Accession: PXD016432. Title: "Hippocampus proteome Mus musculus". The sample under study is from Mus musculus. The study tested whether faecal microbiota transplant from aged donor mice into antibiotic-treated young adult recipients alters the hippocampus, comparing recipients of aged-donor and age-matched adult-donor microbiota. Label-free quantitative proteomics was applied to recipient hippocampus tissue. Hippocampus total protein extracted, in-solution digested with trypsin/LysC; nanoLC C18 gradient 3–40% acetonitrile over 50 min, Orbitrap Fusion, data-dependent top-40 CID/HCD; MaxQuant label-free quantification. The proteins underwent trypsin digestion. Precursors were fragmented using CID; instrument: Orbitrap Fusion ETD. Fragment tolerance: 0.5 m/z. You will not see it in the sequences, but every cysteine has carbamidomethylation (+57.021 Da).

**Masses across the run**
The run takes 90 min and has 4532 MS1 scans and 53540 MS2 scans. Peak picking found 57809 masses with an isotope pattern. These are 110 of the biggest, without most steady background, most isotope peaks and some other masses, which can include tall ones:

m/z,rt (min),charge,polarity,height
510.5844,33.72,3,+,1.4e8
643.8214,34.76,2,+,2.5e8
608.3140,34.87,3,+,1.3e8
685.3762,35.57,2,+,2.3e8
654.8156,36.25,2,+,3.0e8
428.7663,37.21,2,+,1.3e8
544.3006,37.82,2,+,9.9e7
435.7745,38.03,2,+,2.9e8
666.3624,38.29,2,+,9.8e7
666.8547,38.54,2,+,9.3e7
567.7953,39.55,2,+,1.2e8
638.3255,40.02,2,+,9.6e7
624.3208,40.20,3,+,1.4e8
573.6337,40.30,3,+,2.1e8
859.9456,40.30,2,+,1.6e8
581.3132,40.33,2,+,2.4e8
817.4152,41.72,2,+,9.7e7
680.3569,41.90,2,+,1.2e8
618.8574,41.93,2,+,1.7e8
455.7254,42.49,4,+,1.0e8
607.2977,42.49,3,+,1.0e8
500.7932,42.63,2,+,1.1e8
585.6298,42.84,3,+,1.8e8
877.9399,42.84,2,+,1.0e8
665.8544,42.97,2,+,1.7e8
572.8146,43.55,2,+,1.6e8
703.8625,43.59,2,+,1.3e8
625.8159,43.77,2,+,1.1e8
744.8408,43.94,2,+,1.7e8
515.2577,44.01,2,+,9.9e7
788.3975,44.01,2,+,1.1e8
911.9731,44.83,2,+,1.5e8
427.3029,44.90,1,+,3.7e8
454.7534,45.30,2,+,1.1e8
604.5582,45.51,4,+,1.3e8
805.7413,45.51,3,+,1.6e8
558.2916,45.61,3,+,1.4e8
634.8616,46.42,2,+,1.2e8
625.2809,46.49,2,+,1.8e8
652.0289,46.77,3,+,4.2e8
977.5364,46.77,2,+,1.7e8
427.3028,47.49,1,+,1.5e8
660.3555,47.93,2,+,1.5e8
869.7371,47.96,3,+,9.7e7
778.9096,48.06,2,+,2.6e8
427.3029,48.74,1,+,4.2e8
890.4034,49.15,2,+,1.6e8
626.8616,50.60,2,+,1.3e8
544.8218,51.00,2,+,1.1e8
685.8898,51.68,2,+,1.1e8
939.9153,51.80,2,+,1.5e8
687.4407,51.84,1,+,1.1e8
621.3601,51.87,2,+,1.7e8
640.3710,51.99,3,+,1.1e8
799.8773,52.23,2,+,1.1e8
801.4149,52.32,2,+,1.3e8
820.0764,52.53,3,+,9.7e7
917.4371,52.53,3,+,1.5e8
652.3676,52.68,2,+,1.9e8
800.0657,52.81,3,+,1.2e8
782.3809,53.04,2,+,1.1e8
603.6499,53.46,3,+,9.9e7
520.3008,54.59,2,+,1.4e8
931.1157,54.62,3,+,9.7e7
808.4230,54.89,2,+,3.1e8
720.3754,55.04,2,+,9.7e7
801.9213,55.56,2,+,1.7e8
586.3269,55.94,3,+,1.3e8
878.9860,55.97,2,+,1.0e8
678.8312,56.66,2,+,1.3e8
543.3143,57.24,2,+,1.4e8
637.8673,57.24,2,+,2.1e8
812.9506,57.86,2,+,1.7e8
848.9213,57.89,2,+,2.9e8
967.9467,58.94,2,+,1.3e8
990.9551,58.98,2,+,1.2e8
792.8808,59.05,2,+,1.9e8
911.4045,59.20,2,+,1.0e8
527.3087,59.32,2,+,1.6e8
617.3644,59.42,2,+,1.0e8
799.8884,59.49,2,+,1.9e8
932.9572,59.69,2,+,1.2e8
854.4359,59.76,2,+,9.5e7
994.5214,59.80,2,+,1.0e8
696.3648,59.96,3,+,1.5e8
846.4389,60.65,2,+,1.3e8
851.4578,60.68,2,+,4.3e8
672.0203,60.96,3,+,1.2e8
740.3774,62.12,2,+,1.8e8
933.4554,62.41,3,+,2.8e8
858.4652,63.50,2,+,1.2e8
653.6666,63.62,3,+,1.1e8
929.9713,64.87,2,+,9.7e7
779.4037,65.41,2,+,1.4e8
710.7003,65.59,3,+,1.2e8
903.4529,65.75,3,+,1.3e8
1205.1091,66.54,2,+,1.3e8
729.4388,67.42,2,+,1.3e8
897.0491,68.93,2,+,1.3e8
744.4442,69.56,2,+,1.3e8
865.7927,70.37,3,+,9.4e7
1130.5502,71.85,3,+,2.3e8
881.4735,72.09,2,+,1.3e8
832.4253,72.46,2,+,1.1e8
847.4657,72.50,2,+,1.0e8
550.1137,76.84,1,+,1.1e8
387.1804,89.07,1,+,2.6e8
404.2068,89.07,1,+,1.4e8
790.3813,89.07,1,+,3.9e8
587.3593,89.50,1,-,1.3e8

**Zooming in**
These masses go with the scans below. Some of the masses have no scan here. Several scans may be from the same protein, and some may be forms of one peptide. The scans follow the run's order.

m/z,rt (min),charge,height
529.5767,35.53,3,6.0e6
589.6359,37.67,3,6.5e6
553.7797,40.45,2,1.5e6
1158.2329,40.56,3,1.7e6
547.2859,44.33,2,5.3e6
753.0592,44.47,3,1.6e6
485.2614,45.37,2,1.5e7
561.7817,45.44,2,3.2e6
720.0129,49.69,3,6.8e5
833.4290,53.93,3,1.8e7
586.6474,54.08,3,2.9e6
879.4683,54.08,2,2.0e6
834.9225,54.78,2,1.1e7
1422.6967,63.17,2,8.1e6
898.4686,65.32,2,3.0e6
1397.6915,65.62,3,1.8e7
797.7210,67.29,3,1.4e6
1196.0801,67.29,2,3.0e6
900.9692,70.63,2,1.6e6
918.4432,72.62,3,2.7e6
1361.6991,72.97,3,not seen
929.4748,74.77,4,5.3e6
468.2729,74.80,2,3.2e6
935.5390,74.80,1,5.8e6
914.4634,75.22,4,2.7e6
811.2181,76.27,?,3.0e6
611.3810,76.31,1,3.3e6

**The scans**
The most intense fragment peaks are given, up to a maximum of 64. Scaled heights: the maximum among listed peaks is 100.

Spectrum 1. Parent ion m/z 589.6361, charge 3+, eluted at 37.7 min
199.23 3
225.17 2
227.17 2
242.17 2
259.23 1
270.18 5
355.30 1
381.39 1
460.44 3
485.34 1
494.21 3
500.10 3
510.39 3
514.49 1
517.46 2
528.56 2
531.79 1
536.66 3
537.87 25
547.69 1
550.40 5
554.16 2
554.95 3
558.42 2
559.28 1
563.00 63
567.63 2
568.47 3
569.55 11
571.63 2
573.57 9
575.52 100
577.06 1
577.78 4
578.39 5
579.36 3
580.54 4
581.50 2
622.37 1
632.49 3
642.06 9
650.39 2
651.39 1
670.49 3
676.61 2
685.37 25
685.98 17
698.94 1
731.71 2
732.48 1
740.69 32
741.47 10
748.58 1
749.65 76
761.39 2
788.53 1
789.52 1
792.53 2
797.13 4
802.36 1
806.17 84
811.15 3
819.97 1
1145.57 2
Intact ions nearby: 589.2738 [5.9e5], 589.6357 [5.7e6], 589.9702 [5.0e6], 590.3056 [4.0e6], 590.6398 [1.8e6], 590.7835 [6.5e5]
Assignment: QRLSLTYPDAHYFR 0.90
From: Sphingomyelin phosphodiesterase 2 (Smpd2, O70572)
Annotation: 537.87 = b9^2 | 573.57 = b10^2 | 642.06 = y10^2 or b11^2 | 685.37 = y11^2 | 797.13 = b13^2 | 1145.57 = b10

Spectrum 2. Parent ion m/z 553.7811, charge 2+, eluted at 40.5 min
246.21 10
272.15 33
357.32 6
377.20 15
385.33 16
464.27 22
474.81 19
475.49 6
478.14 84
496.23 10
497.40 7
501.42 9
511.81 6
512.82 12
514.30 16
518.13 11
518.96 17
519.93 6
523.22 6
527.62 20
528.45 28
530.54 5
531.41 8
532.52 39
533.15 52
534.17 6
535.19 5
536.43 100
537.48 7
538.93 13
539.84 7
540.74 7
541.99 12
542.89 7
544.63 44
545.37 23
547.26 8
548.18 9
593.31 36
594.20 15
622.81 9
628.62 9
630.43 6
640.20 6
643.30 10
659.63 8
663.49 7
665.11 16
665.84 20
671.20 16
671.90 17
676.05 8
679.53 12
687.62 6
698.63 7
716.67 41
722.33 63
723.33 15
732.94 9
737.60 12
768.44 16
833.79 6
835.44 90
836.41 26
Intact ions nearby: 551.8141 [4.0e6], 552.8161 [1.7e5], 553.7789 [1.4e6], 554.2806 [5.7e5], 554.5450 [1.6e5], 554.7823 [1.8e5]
Assignment: TGILEESMAR 0.99
From: Synaptopodin (Synpo, Q8CC35)
Annotation: 246.21 = y2 | 272.15 = b3 | 357.32 = a4 | 377.20 = y3 | 385.33 = b4 | 464.27 = y4 | 474.81 = y8^2 | 496.23 = b5-H2O | 514.30 = b5 | 544.63 = prec-H2O^2 | 593.31 = y5 | 594.20 = y5 iso1 | 643.30 = b6 | 722.33 = y6 | 723.33 = y6 iso1 | 835.44 = y7 | 836.41 = y7 iso1

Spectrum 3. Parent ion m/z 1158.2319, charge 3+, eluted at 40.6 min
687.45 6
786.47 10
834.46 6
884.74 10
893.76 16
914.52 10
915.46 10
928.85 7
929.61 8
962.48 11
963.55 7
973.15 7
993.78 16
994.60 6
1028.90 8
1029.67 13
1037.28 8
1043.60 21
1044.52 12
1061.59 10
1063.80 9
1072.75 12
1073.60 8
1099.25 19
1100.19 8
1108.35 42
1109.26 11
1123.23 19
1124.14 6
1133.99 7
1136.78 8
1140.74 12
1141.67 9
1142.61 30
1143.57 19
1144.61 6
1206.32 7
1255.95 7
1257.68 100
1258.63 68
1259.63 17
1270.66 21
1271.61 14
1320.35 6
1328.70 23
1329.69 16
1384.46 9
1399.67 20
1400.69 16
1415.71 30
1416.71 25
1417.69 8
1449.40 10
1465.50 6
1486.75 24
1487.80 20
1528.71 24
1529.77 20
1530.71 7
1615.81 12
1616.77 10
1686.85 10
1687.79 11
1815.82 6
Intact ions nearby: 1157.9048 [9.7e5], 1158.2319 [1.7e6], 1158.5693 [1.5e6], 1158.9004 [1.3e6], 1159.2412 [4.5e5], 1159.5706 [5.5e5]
Assignment: RGTVEGSVQEVQEEKEAEASAPVVQEESSINR selected as M+1 0.50; else RGTVEGSVQEVQ[Deamidated]EEKEAEASAPVVQEESSINR 0.20; else RGTVEGSVQ[Deamidated]EVQEEKEAEASAPVVQEESSINR 0.10; else other 0.20
From: PHD finger protein 24 (Phf24, Q80TL4), if the peptide is right
Annotation for the first candidate: 786.47 = b8 | 834.46 = y7 | 893.76 = b16^2 | 914.52 = b9 | 962.48 = y8 | 993.78 = b18^2 | 1037.28 = y19^2 | 1043.60 = b10 | 1061.59 = y9 | 1072.75 = b20^2 | 1108.35 = b21^2 | 1142.61 = b11 | 1255.95 = b24^2 | 1257.68 = y11 | 1258.63 = y11 iso1 | 1270.66 = b12 | 1271.61 = b12 iso1 | 1328.70 = y12 | 1329.69 = y12 iso1 | 1384.46 = b26^2 or y25-H2O^2 | 1399.67 = b13 | 1400.69 = b13 iso1 | 1415.71 = y13 | 1416.71 = y13 iso1 | 1465.50 = y27^2 | 1486.75 = y14 | 1487.80 = y14 iso1 | 1528.71 = b14 | 1615.81 = y15 | 1616.77 = y15 iso1 | 1686.85 = y16 | 1687.79 = y16 iso1 | 1815.82 = y17

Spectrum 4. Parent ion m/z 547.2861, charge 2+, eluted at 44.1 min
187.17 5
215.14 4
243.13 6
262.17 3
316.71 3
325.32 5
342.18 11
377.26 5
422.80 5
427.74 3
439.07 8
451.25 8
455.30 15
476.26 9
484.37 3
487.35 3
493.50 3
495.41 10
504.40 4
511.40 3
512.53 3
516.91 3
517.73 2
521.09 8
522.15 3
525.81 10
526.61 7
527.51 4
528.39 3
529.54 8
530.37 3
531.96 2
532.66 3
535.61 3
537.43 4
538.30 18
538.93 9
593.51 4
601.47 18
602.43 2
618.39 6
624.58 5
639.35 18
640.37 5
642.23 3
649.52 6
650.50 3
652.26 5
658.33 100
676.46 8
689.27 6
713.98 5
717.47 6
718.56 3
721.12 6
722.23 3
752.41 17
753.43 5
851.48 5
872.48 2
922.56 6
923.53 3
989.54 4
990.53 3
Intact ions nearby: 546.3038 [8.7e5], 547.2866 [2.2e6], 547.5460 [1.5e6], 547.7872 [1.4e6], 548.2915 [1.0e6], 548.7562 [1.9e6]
Assignment: [Carbamyl]-QAVLYVDSR 0.90
From: Ketimine reductase mu-crystallin (Crym, O54983)
Annotation: 215.14 = a2 | 243.13 = b2 | 262.17 = y2 | 342.18 = b3 | 377.26 = y3 | 455.30 = b4 | 476.26 = y4 | 538.30 = prec-H2O^2 | 601.47 = b5-NH3 | 602.43 = b5-NH3 iso1 | 618.39 = b5 | 639.35 = y5 | 640.37 = y5 iso1 | 717.47 = b6 | 718.56 = b6 iso1 | 752.41 = y6 | 753.43 = y6 iso1 | 851.48 = y7 | 922.56 = y8 | 923.53 = y8 iso1

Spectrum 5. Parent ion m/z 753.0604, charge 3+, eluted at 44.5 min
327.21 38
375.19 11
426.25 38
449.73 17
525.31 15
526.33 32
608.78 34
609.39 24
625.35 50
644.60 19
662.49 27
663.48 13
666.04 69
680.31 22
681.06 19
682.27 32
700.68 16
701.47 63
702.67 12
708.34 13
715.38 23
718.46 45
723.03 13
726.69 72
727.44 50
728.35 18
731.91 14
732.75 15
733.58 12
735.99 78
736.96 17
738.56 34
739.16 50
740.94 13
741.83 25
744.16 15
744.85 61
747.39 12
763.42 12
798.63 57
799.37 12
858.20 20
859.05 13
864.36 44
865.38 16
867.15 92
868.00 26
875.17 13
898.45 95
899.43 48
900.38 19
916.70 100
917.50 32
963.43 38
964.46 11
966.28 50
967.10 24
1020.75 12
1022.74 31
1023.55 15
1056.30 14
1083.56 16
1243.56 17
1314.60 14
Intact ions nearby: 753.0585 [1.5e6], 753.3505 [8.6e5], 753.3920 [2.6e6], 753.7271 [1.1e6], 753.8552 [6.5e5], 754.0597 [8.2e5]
Assignment: [Carbamyl]-AVLVVHPDKATGQPYEQYAK 0.90
From: Auxilin (Dnajc6, Q80TZ3) (or a close relative)
Annotation: 327.21 = b3 | 426.25 = b4 | 449.73 = y7^2 | 525.31 = b5 | 662.49 = b6 | 663.48 = b6 iso1 | 680.31 = b13^2 | 682.27 = y18^3 | 715.38 = y19^3 | 747.39 = prec-H2O^3 | 798.63 = y14^2 | 867.15 = y15^2 | 875.17 = b16^2 | 898.45 = y7 | 899.43 = y7 iso1 | 916.70 = y16^2 | 966.28 = y17^2 | 1020.75 = b18^2 | 1022.74 = y18^2 | 1056.30 = b19^2 | 1083.56 = y9

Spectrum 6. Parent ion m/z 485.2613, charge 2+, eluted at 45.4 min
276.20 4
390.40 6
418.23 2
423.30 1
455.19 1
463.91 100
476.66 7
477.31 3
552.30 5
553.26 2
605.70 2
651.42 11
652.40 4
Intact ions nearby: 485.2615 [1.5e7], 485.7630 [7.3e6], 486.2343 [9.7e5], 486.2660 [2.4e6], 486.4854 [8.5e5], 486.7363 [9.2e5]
Assignment: [Carbamyl]-FKVETFR 0.85; else other 0.15
From: Phosphatidylethanolamine-binding protein 1 (Pebp1, P70296)
Annotation: 418.23 = b3 | 423.30 = y3 | 552.30 = y4 | 553.26 = y4 iso1 | 651.42 = y5 | 652.40 = y5 iso1

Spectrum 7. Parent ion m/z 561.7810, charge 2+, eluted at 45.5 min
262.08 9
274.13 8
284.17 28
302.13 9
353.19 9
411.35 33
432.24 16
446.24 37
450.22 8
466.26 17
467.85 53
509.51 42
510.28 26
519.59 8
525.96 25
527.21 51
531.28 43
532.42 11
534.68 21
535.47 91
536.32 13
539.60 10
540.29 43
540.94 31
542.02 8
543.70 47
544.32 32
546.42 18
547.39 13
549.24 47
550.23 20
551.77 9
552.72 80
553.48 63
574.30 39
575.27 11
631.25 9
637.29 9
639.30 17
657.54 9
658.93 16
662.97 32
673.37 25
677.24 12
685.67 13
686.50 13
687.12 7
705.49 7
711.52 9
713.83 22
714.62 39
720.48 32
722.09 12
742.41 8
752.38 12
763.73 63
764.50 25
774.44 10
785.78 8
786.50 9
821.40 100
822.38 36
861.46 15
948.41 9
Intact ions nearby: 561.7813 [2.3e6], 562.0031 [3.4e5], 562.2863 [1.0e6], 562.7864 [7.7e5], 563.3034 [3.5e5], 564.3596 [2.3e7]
Assignment: [Carbamyl]-FASTVQGDVR 0.75; else other 0.25
From: Ketimine reductase mu-crystallin (Crym, O54983), if the peptide is right
Annotation: 262.08 = b2 | 274.13 = y2 | 432.24 = b4-H2O | 446.24 = y4 | 450.22 = b4 | 531.28 = b5-H2O | 532.42 = b5-H2O iso1 | 549.24 = b5 | 550.23 = b5 iso1 | 552.72 = prec-H2O^2 | 574.30 = y5 | 575.27 = y5 iso1 | 673.37 = y6 | 677.24 = b6 | 774.44 = y7 | 861.46 = y8 | 948.41 = b9

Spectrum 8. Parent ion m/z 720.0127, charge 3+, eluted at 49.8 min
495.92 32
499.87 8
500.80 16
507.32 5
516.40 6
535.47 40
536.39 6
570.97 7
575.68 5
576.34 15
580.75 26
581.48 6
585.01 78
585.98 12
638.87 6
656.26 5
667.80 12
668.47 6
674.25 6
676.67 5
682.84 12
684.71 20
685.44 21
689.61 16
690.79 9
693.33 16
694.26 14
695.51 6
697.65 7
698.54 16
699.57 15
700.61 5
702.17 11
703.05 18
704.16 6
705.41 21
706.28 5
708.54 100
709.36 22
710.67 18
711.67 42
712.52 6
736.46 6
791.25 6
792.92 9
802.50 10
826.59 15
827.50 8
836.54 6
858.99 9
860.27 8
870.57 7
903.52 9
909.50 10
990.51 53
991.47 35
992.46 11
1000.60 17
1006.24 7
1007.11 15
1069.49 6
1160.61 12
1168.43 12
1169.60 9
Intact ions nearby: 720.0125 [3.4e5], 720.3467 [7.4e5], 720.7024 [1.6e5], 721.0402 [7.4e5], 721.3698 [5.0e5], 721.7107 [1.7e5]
Assignment: DRASPAAAEEAVPEWASCLK 0.90
From: Synaptopodin (Synpo, Q8CC35)
Annotation: 495.92 = y8^2 | 499.87 = b10^2 | 507.32 = y4 | 535.47 = b11^2 | 580.75 = y10^2 | 585.01 = b12^2 | 826.59 = b16^2 | 990.51 = y8 | 991.47 = y8 iso1 | 1069.49 = b11 | 1160.61 = y10 | 1168.43 = b12 | 1169.60 = b12 iso1

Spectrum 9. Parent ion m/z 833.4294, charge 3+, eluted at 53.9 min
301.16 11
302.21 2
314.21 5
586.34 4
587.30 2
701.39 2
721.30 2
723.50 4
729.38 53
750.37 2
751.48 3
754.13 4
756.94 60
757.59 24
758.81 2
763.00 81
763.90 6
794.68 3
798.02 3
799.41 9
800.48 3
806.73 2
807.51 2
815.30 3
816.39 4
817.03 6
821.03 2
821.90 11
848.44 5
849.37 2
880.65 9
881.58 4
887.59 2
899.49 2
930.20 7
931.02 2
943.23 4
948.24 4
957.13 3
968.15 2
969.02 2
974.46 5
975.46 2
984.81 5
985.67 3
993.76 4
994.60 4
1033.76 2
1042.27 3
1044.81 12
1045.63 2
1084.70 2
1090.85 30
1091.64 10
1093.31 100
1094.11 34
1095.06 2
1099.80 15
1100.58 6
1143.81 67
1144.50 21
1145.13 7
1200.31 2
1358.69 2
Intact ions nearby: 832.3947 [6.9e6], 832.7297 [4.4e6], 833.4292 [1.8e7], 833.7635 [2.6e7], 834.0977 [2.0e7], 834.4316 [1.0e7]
Assignment: VLTPTQVMNRPSSISWDGLDPGK 0.99
From: Phosphatidylethanolamine-binding protein 1 (Pebp1, P70296)
Annotation: 301.16 = y3 | 314.21 = b3 | 586.34 = y6 | 701.39 = y7 | 729.38 = y20^3 | 756.94 = y21-H2O^3 | 757.59 = y14^2 | 763.00 = b14^2 or y21^3 | 880.65 = y16^2 | 899.49 = b16^2 | 930.20 = y17^2 | 957.13 = b17^2 | 974.46 = y9 | 975.46 = y9 iso1 | 1042.27 = b19^2 | 1044.81 = y19^2 | 1090.85 = b20-H2O^2 | 1093.31 = y20^2 | 1099.80 = b20^2 | 1143.81 = y21^2 | 1200.31 = y22^2 | 1358.69 = y13

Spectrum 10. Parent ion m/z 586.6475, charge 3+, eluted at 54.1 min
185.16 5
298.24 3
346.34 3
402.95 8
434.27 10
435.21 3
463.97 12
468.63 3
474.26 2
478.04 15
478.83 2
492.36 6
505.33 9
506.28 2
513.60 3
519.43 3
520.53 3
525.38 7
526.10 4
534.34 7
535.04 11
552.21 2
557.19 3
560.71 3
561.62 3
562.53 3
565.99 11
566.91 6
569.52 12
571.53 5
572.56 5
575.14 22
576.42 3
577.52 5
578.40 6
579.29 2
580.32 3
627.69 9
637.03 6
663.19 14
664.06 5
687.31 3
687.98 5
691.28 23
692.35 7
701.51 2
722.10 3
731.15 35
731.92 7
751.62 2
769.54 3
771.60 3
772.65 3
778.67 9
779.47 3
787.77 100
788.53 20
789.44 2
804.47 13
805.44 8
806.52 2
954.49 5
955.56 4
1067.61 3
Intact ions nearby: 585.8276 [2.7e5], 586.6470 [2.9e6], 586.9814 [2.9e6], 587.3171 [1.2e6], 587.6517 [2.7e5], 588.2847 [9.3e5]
Assignment: ALLSTMHTVLWAGETK 0.99
From: Auxilin (Dnajc6, Q80TZ3)
Annotation: 185.16 = b2 | 298.24 = b3 | 434.27 = y4 | 435.21 = y4 iso1 | 478.04 = b9^2 | 505.33 = y5 | 506.28 = y5 iso1 | 534.34 = b10^2 | 571.53 = y10^2 | 627.69 = b11^2 | 637.03 = y11^2 | 663.19 = b12^2 | 691.28 = y6 | 692.35 = y6 iso1 | 731.15 = y13^2 | 778.67 = y14-H2O^2 | 787.77 = y14^2 | 804.47 = y7 | 805.44 = y7 iso1 | 954.49 = b9 | 955.56 = b9 iso1 | 1067.61 = b10

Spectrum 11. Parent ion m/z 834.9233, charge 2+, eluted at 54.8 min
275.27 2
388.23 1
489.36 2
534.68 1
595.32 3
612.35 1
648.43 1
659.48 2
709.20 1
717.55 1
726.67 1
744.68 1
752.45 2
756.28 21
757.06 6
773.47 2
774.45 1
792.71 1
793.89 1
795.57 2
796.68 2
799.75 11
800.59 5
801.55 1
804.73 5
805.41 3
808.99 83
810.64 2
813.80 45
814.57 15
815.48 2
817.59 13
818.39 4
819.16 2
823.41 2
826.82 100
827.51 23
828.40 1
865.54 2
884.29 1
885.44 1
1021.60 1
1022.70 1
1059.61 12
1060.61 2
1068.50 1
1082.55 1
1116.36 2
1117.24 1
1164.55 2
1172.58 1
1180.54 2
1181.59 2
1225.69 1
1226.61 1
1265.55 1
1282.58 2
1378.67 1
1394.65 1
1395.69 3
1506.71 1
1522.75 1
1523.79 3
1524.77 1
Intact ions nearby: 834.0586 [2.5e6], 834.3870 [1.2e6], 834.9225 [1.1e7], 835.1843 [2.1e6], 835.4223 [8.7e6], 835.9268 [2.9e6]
Assignment: [Carbamyl]-DREGFFTNGLTLGAK 0.60; else other 0.40
From: Profilin-2 (Pfn2, Q9JJV2), if the peptide is right
Annotation: 756.28 = y14^2 or y8-NH3 | 773.47 = y8 | 826.82 = prec-NH3^2

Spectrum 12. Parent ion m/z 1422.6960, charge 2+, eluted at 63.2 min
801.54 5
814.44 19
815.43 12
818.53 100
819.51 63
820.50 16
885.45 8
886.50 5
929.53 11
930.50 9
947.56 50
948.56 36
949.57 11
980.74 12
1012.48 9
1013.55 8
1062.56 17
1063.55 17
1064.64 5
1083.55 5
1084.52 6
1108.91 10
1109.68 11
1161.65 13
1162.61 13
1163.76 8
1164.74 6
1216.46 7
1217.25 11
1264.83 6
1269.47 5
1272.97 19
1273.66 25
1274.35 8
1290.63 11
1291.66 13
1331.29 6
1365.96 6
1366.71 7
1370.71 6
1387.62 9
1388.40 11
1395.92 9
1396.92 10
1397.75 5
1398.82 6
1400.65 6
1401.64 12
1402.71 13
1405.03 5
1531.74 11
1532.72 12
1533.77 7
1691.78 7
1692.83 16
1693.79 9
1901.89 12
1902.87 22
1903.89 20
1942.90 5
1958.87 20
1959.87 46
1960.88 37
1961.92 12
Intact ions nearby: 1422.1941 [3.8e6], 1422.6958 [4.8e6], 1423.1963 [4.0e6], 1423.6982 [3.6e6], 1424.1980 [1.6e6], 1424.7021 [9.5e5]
Assignment: [Carbamyl]-AADISQWAGPLCLQEVDEPPQHALR 0.70; else other 0.30
From: Phosphatidylethanolamine-binding protein 1 (Pebp1, P70296), if the peptide is right
Annotation: 801.54 = y7-NH3 | 815.43 = b7 | 818.53 = y7 | 819.51 = y7 iso1 | 929.53 = y8-H2O | 947.56 = y8 | 948.56 = y8 iso1 | 1012.48 = a10 | 1062.56 = y9 | 1108.91 = y19^2 | 1161.65 = y10 | 1272.97 = y22^2 | 1273.66 = y11-NH3 | 1290.63 = y11 | 1365.96 = y24^2 | 1398.82 = a13 | 1400.65 = y12-H2O | 1401.64 = y12-NH3 | 1402.71 = y12-NH3 iso1 | 1531.74 = y13 | 1532.72 = y13 iso1 | 1691.78 = y14 | 1901.89 = y16 | 1958.87 = y17

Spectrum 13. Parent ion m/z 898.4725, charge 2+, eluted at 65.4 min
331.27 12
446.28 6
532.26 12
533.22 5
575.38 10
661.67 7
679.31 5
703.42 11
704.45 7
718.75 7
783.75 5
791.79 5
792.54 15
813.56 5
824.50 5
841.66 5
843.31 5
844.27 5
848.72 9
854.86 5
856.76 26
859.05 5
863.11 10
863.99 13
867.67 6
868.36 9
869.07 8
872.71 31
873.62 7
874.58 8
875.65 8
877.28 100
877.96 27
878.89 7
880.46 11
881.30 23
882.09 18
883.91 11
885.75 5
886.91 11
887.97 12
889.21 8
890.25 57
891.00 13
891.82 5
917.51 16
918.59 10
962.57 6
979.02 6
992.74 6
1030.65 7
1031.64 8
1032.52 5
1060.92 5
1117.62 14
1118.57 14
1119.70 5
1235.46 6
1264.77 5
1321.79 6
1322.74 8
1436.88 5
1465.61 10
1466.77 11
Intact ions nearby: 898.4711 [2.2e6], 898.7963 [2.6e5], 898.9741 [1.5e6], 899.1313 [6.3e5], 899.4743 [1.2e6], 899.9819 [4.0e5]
Assignment: [Carbamyl]-GIFNGFSITLKEDGVR 0.85; else other 0.15
From: Solute carrier family 25 member 3 (Slc25a3, Q8VEM8)
Annotation: 331.27 = y3 | 446.28 = y4 | 532.26 = b5 | 533.22 = b5 iso1 | 575.38 = y5 | 679.31 = b6 | 703.42 = y6 | 848.72 = y15^2 | 917.51 = y8 | 918.59 = y8 iso1 | 962.57 = b9-H2O | 1030.65 = y9 | 1117.62 = y10 | 1264.77 = y11 | 1321.79 = y12 | 1322.74 = a12 | 1465.61 = b13 | 1466.77 = b13 iso1

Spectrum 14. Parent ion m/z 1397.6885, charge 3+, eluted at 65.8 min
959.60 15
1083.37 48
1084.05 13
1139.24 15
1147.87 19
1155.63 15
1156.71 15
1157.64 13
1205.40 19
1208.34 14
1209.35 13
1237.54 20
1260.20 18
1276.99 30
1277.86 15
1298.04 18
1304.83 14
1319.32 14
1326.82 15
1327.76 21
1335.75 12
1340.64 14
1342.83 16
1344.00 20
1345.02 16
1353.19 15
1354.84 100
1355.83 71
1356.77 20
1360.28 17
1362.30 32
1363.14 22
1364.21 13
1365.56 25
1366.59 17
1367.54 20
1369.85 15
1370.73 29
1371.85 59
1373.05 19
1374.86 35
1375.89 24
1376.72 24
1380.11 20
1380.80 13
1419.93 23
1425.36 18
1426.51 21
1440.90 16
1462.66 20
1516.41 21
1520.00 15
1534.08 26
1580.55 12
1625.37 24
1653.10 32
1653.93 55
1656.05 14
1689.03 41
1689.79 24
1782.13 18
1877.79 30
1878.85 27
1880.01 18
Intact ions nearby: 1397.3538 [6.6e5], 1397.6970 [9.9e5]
Assignment: no confident match

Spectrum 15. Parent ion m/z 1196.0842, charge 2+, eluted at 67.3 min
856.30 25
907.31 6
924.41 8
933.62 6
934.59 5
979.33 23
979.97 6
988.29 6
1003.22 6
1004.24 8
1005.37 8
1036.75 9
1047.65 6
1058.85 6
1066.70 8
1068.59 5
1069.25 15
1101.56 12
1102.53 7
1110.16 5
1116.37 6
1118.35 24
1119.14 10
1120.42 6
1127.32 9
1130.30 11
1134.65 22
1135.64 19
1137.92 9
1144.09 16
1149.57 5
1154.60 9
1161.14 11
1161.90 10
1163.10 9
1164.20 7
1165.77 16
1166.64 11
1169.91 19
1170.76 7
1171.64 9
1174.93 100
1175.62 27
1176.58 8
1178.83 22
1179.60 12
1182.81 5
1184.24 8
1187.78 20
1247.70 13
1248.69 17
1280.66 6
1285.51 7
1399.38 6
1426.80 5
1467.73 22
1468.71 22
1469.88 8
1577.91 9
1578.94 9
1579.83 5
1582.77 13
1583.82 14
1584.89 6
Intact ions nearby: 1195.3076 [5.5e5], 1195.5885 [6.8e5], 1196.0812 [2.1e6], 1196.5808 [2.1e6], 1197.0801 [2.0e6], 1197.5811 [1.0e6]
Assignment: [Carbamyl]-IYDMDKDGYISNGELFQVLK 0.85; else other 0.15
From: Calcineurin subunit B type 1 (Ppp3r1, Q63810)
Annotation: 907.31 = b7-NH3 | 924.41 = b7 | 933.62 = y8 | 1036.75 = y18^2 | 1047.65 = y9 | 1116.37 = a9 | 1127.32 = b9-NH3 | 1134.65 = y10 | 1135.64 = y10 iso1 | 1247.70 = y11 | 1467.73 = y13 | 1468.71 = y13 iso1 | 1582.77 = y14 | 1583.82 = y14 iso1

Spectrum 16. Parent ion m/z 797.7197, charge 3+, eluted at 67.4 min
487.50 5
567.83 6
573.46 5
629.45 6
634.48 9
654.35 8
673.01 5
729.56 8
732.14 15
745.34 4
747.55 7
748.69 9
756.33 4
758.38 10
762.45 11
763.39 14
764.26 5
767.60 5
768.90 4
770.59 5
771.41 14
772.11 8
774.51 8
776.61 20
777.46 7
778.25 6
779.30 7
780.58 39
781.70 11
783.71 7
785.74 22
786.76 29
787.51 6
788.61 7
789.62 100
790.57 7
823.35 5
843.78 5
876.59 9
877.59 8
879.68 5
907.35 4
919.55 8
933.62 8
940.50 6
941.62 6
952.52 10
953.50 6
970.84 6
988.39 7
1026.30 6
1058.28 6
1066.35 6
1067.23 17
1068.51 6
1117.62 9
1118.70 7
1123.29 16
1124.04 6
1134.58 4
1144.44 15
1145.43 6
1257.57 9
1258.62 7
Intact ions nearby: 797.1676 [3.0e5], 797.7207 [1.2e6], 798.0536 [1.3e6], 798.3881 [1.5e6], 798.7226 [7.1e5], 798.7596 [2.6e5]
Assignment: unknown

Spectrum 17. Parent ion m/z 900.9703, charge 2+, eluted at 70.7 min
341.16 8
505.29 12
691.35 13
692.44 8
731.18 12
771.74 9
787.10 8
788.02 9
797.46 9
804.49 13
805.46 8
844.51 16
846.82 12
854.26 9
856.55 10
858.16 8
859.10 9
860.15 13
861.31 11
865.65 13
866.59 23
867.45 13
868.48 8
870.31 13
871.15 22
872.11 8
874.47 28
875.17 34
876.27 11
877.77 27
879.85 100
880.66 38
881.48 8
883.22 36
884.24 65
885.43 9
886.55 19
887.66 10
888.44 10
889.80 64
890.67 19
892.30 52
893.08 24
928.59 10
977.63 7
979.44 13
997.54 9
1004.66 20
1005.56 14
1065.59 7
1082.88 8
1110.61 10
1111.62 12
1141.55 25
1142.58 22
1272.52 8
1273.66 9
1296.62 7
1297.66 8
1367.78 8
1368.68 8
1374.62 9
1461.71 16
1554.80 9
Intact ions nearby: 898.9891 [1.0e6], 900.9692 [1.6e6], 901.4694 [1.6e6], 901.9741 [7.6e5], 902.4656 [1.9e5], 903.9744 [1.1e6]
Compared with scan 10, this peptide measures about 43.01 Da heavier. The peaks in common include that scan's y5, y6, y7 and y13^2. Shifted by that mass: that scan's b3 to 341.16, b9 to 997.54, b10 to 1110.61.
Assignment: [Carbamyl]-ALLSTMHTVLWAGETK 0.65; else other 0.35
From: Auxilin (Dnajc6, Q80TZ3), if the peptide is right
Annotation: 341.16 = b3 | 505.29 = y5 | 691.35 = y6 | 731.18 = y13^2 | 797.46 = b7 | 804.49 = y7 | 805.46 = y7 iso1 | 886.55 = y8-NH3 | 887.66 = y8-NH3 iso1 | 892.30 = prec-H2O^2 | 979.44 = b9-H2O | 997.54 = b9 | 1004.66 = y9 | 1005.56 = y9 iso1 | 1110.61 = b10 | 1141.55 = y10 | 1142.58 = y10 iso1 | 1272.52 = y11 | 1296.62 = b11 | 1367.78 = b12 | 1368.68 = b12 iso1

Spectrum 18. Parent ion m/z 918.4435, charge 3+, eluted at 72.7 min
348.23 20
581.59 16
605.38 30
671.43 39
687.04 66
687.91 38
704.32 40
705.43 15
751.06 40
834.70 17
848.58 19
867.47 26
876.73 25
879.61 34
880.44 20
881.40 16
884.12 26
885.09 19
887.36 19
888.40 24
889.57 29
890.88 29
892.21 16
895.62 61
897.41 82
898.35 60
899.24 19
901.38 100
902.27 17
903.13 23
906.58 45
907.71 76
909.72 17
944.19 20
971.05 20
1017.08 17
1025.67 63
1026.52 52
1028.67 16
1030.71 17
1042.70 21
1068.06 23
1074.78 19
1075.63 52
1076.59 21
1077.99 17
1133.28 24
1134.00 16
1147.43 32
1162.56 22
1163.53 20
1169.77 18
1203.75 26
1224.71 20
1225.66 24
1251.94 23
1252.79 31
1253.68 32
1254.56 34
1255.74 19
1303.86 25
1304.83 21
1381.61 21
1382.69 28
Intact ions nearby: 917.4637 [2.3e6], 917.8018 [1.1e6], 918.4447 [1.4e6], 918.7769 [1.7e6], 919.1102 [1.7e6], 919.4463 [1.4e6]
Assignment: [Carbamyl]-YVWLVYEQEQPLSCDEPILSNK 0.80; else other 0.20
From: Phosphatidylethanolamine-binding protein 1 (Pebp1, P70296), if the peptide is right
Annotation: 348.23 = y3 | 605.38 = b4 | 671.43 = y6 | 687.04 = y12^2 | 704.32 = b5 | 705.43 = b5 iso1 | 751.06 = y13^2 | 867.47 = b6 | 879.61 = y15^2 | 944.19 = y16^2 | 1025.67 = y17^2 | 1075.63 = y9 | 1076.59 = y9 iso1 | 1147.43 = b18^2 | 1162.56 = y10 | 1203.75 = b19^2 | 1224.71 = y20^2 | 1225.66 = a9 | 1253.68 = b9 | 1381.61 = b10

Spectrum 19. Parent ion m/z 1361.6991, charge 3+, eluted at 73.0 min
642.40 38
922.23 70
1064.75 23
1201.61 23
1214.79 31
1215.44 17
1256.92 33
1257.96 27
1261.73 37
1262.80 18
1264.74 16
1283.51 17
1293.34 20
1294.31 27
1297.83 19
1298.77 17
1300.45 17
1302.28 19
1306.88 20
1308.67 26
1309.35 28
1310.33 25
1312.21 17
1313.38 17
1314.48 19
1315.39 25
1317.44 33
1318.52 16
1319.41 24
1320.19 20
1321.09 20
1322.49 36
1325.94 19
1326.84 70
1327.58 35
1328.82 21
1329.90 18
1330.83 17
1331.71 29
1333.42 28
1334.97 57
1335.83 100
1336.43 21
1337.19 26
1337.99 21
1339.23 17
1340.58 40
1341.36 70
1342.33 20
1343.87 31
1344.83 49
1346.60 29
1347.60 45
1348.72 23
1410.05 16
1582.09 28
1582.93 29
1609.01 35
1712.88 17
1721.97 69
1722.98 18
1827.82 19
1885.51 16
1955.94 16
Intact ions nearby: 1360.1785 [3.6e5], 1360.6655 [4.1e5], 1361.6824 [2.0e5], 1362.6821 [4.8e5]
Assignment: no confident match

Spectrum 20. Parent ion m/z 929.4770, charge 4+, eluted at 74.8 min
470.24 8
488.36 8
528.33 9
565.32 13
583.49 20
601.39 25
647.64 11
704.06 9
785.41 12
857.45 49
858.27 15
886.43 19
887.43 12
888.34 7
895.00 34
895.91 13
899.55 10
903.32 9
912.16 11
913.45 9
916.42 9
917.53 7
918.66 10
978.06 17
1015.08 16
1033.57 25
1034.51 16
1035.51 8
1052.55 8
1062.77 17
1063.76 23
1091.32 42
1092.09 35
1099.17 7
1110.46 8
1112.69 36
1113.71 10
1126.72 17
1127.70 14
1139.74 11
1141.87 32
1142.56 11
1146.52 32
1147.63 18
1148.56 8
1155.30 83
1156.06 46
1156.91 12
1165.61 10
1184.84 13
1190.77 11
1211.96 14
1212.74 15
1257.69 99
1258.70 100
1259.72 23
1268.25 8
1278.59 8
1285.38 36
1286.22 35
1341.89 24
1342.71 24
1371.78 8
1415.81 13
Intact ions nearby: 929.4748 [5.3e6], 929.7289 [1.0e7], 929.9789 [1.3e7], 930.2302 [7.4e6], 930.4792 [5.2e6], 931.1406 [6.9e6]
Assignment: LLKPPGSDVLCILGAGVQAYSHYEIFTEQFSFK 0.90
From: Ketimine reductase mu-crystallin (Crym, O54983)
Annotation: 528.33 = y4 | 647.64 = b12^2 | 704.06 = b13^2 | 785.41 = y6 | 857.45 = b24^3 | 886.43 = y7 | 887.43 = y7 iso1 | 895.00 = b25^3 | 913.45 = y14^2 | 1033.57 = y8 | 1034.51 = y8 iso1 | 1062.77 = y17^2 | 1091.32 = y18^2 | 1126.72 = y19^2 | 1146.52 = y9 | 1147.63 = y9 iso1 | 1155.30 = y20^2 | 1211.96 = y21^2 or b23-H2O^2 | 1268.25 = y22^2 | 1285.38 = b24^2 | 1341.89 = b25^2

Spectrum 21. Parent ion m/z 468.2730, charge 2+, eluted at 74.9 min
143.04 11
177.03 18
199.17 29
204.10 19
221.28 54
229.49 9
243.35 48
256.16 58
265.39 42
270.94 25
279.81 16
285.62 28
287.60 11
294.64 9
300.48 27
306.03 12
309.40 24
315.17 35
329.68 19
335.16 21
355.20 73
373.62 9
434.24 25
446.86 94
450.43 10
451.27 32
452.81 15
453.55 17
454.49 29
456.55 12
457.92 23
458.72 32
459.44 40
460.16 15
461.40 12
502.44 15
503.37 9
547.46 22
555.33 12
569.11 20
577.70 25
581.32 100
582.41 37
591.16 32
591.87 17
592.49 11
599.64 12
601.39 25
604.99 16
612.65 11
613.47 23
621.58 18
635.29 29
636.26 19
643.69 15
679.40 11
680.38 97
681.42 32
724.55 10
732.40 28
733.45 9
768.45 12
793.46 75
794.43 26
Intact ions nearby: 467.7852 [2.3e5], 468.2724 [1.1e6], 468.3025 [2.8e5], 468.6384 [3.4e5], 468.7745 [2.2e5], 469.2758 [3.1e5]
Assignment: [Carbamyl]-VLVFVMGK 0.85; else other 0.15
From: Profilin-2 (Pfn2, Q9JJV2)
Annotation: 143.04 = b1 | 204.10 = y2 | 256.16 = b2 | 335.16 = y3 | 355.20 = b3 | 434.24 = y4 | 459.44 = prec-H2O^2 | 581.32 = y5 | 582.41 = y5 iso1 | 601.39 = b5 | 680.38 = y6 | 681.42 = y6 iso1 | 732.40 = b6 | 733.45 = b6 iso1 | 793.46 = y7 | 794.43 = y7 iso1

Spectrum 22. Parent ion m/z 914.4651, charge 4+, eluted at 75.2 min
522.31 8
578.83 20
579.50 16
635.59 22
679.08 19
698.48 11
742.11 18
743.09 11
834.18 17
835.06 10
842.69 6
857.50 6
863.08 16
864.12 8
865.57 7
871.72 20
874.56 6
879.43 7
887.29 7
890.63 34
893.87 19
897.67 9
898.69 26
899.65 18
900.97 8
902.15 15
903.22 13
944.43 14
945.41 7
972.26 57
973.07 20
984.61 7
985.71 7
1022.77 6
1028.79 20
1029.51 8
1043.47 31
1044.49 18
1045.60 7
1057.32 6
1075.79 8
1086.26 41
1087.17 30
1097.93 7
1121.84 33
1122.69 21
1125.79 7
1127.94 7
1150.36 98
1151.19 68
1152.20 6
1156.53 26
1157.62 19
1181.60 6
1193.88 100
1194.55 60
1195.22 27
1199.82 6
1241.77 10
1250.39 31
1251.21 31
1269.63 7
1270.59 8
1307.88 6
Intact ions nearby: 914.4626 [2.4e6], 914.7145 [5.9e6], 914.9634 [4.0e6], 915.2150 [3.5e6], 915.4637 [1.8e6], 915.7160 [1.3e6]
Assignment: unidentified

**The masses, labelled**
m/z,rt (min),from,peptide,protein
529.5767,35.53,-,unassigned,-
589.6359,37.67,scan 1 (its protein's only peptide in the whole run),QRLSLTYPDAHYFR,Smpd2 (rests on one peptide)
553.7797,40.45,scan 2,TGILEESMAR,Synpo
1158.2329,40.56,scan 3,RGTVEGSVQEVQEEKEAEASAPVVQEESSINR selected as M+1 (uncertain),"Phf24, if the peptide is right"
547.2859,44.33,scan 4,[Carbamyl]-QAVLYVDSR,Crym
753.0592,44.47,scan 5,[Carbamyl]-AVLVVHPDKATGQPYEQYAK,Dnajc6 (or a close relative)
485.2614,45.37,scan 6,[Carbamyl]-FKVETFR,Pebp1
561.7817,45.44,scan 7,[Carbamyl]-FASTVQGDVR (uncertain),"Crym, if the peptide is right"
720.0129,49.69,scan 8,DRASPAAAEEAVPEWASCLK,Synpo
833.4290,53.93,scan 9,VLTPTQVMNRPSSISWDGLDPGK,Pebp1
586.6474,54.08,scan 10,ALLSTMHTVLWAGETK,Dnajc6
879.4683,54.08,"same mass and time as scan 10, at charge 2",ALLSTMHTVLWAGETK,Dnajc6
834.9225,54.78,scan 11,[Carbamyl]-DREGFFTNGLTLGAK (uncertain),"Pfn2, if the peptide is right"
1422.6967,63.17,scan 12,[Carbamyl]-AADISQWAGPLCLQEVDEPPQHALR (uncertain),"Pebp1, if the peptide is right"
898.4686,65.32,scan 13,[Carbamyl]-GIFNGFSITLKEDGVR,Slc25a3
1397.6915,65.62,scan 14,unassigned,-
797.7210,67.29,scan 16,unassigned,-
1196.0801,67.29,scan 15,[Carbamyl]-IYDMDKDGYISNGELFQVLK,Ppp3r1
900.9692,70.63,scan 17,[Carbamyl]-ALLSTMHTVLWAGETK (uncertain),"Dnajc6, if the peptide is right"
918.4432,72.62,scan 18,[Carbamyl]-YVWLVYEQEQPLSCDEPILSNK (uncertain),"Pebp1, if the peptide is right"
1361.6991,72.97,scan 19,unassigned,-
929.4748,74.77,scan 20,LLKPPGSDVLCILGAGVQAYSHYEIFTEQFSFK,Crym
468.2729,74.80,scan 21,[Carbamyl]-VLVFVMGK,Pfn2
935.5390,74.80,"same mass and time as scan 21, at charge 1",[Carbamyl]-VLVFVMGK,Pfn2
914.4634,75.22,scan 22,unassigned,-
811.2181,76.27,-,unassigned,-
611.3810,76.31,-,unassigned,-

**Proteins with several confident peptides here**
- Scans 2 and 8: 2 peptides of Synaptopodin (Synpo, Q8CC35). These scans cover residues 595-604 and 669-688 of its 929 residues.
- Scans 4 and 20: 2 peptides of Ketimine reductase mu-crystallin (Crym, O54983). These scans cover residues 129-161 and 242-250 of its 313 residues. Scan 7 may belong here too.
- Scans 5 and 10: 2 peptides of Auxilin (Dnajc6, Q80TZ3). These scans cover residues 860-875 and 897-916 of its 938 residues. 1 of the peptides could also come from a close relative. Scan 17 may belong here too.
- Scans 6 and 9: 2 peptides of Phosphatidylethanolamine-binding protein 1 (Pebp1, P70296). These scans cover residues 40-62 and 149-155 of its 187 residues. Scans 12 and 18 may belong here too.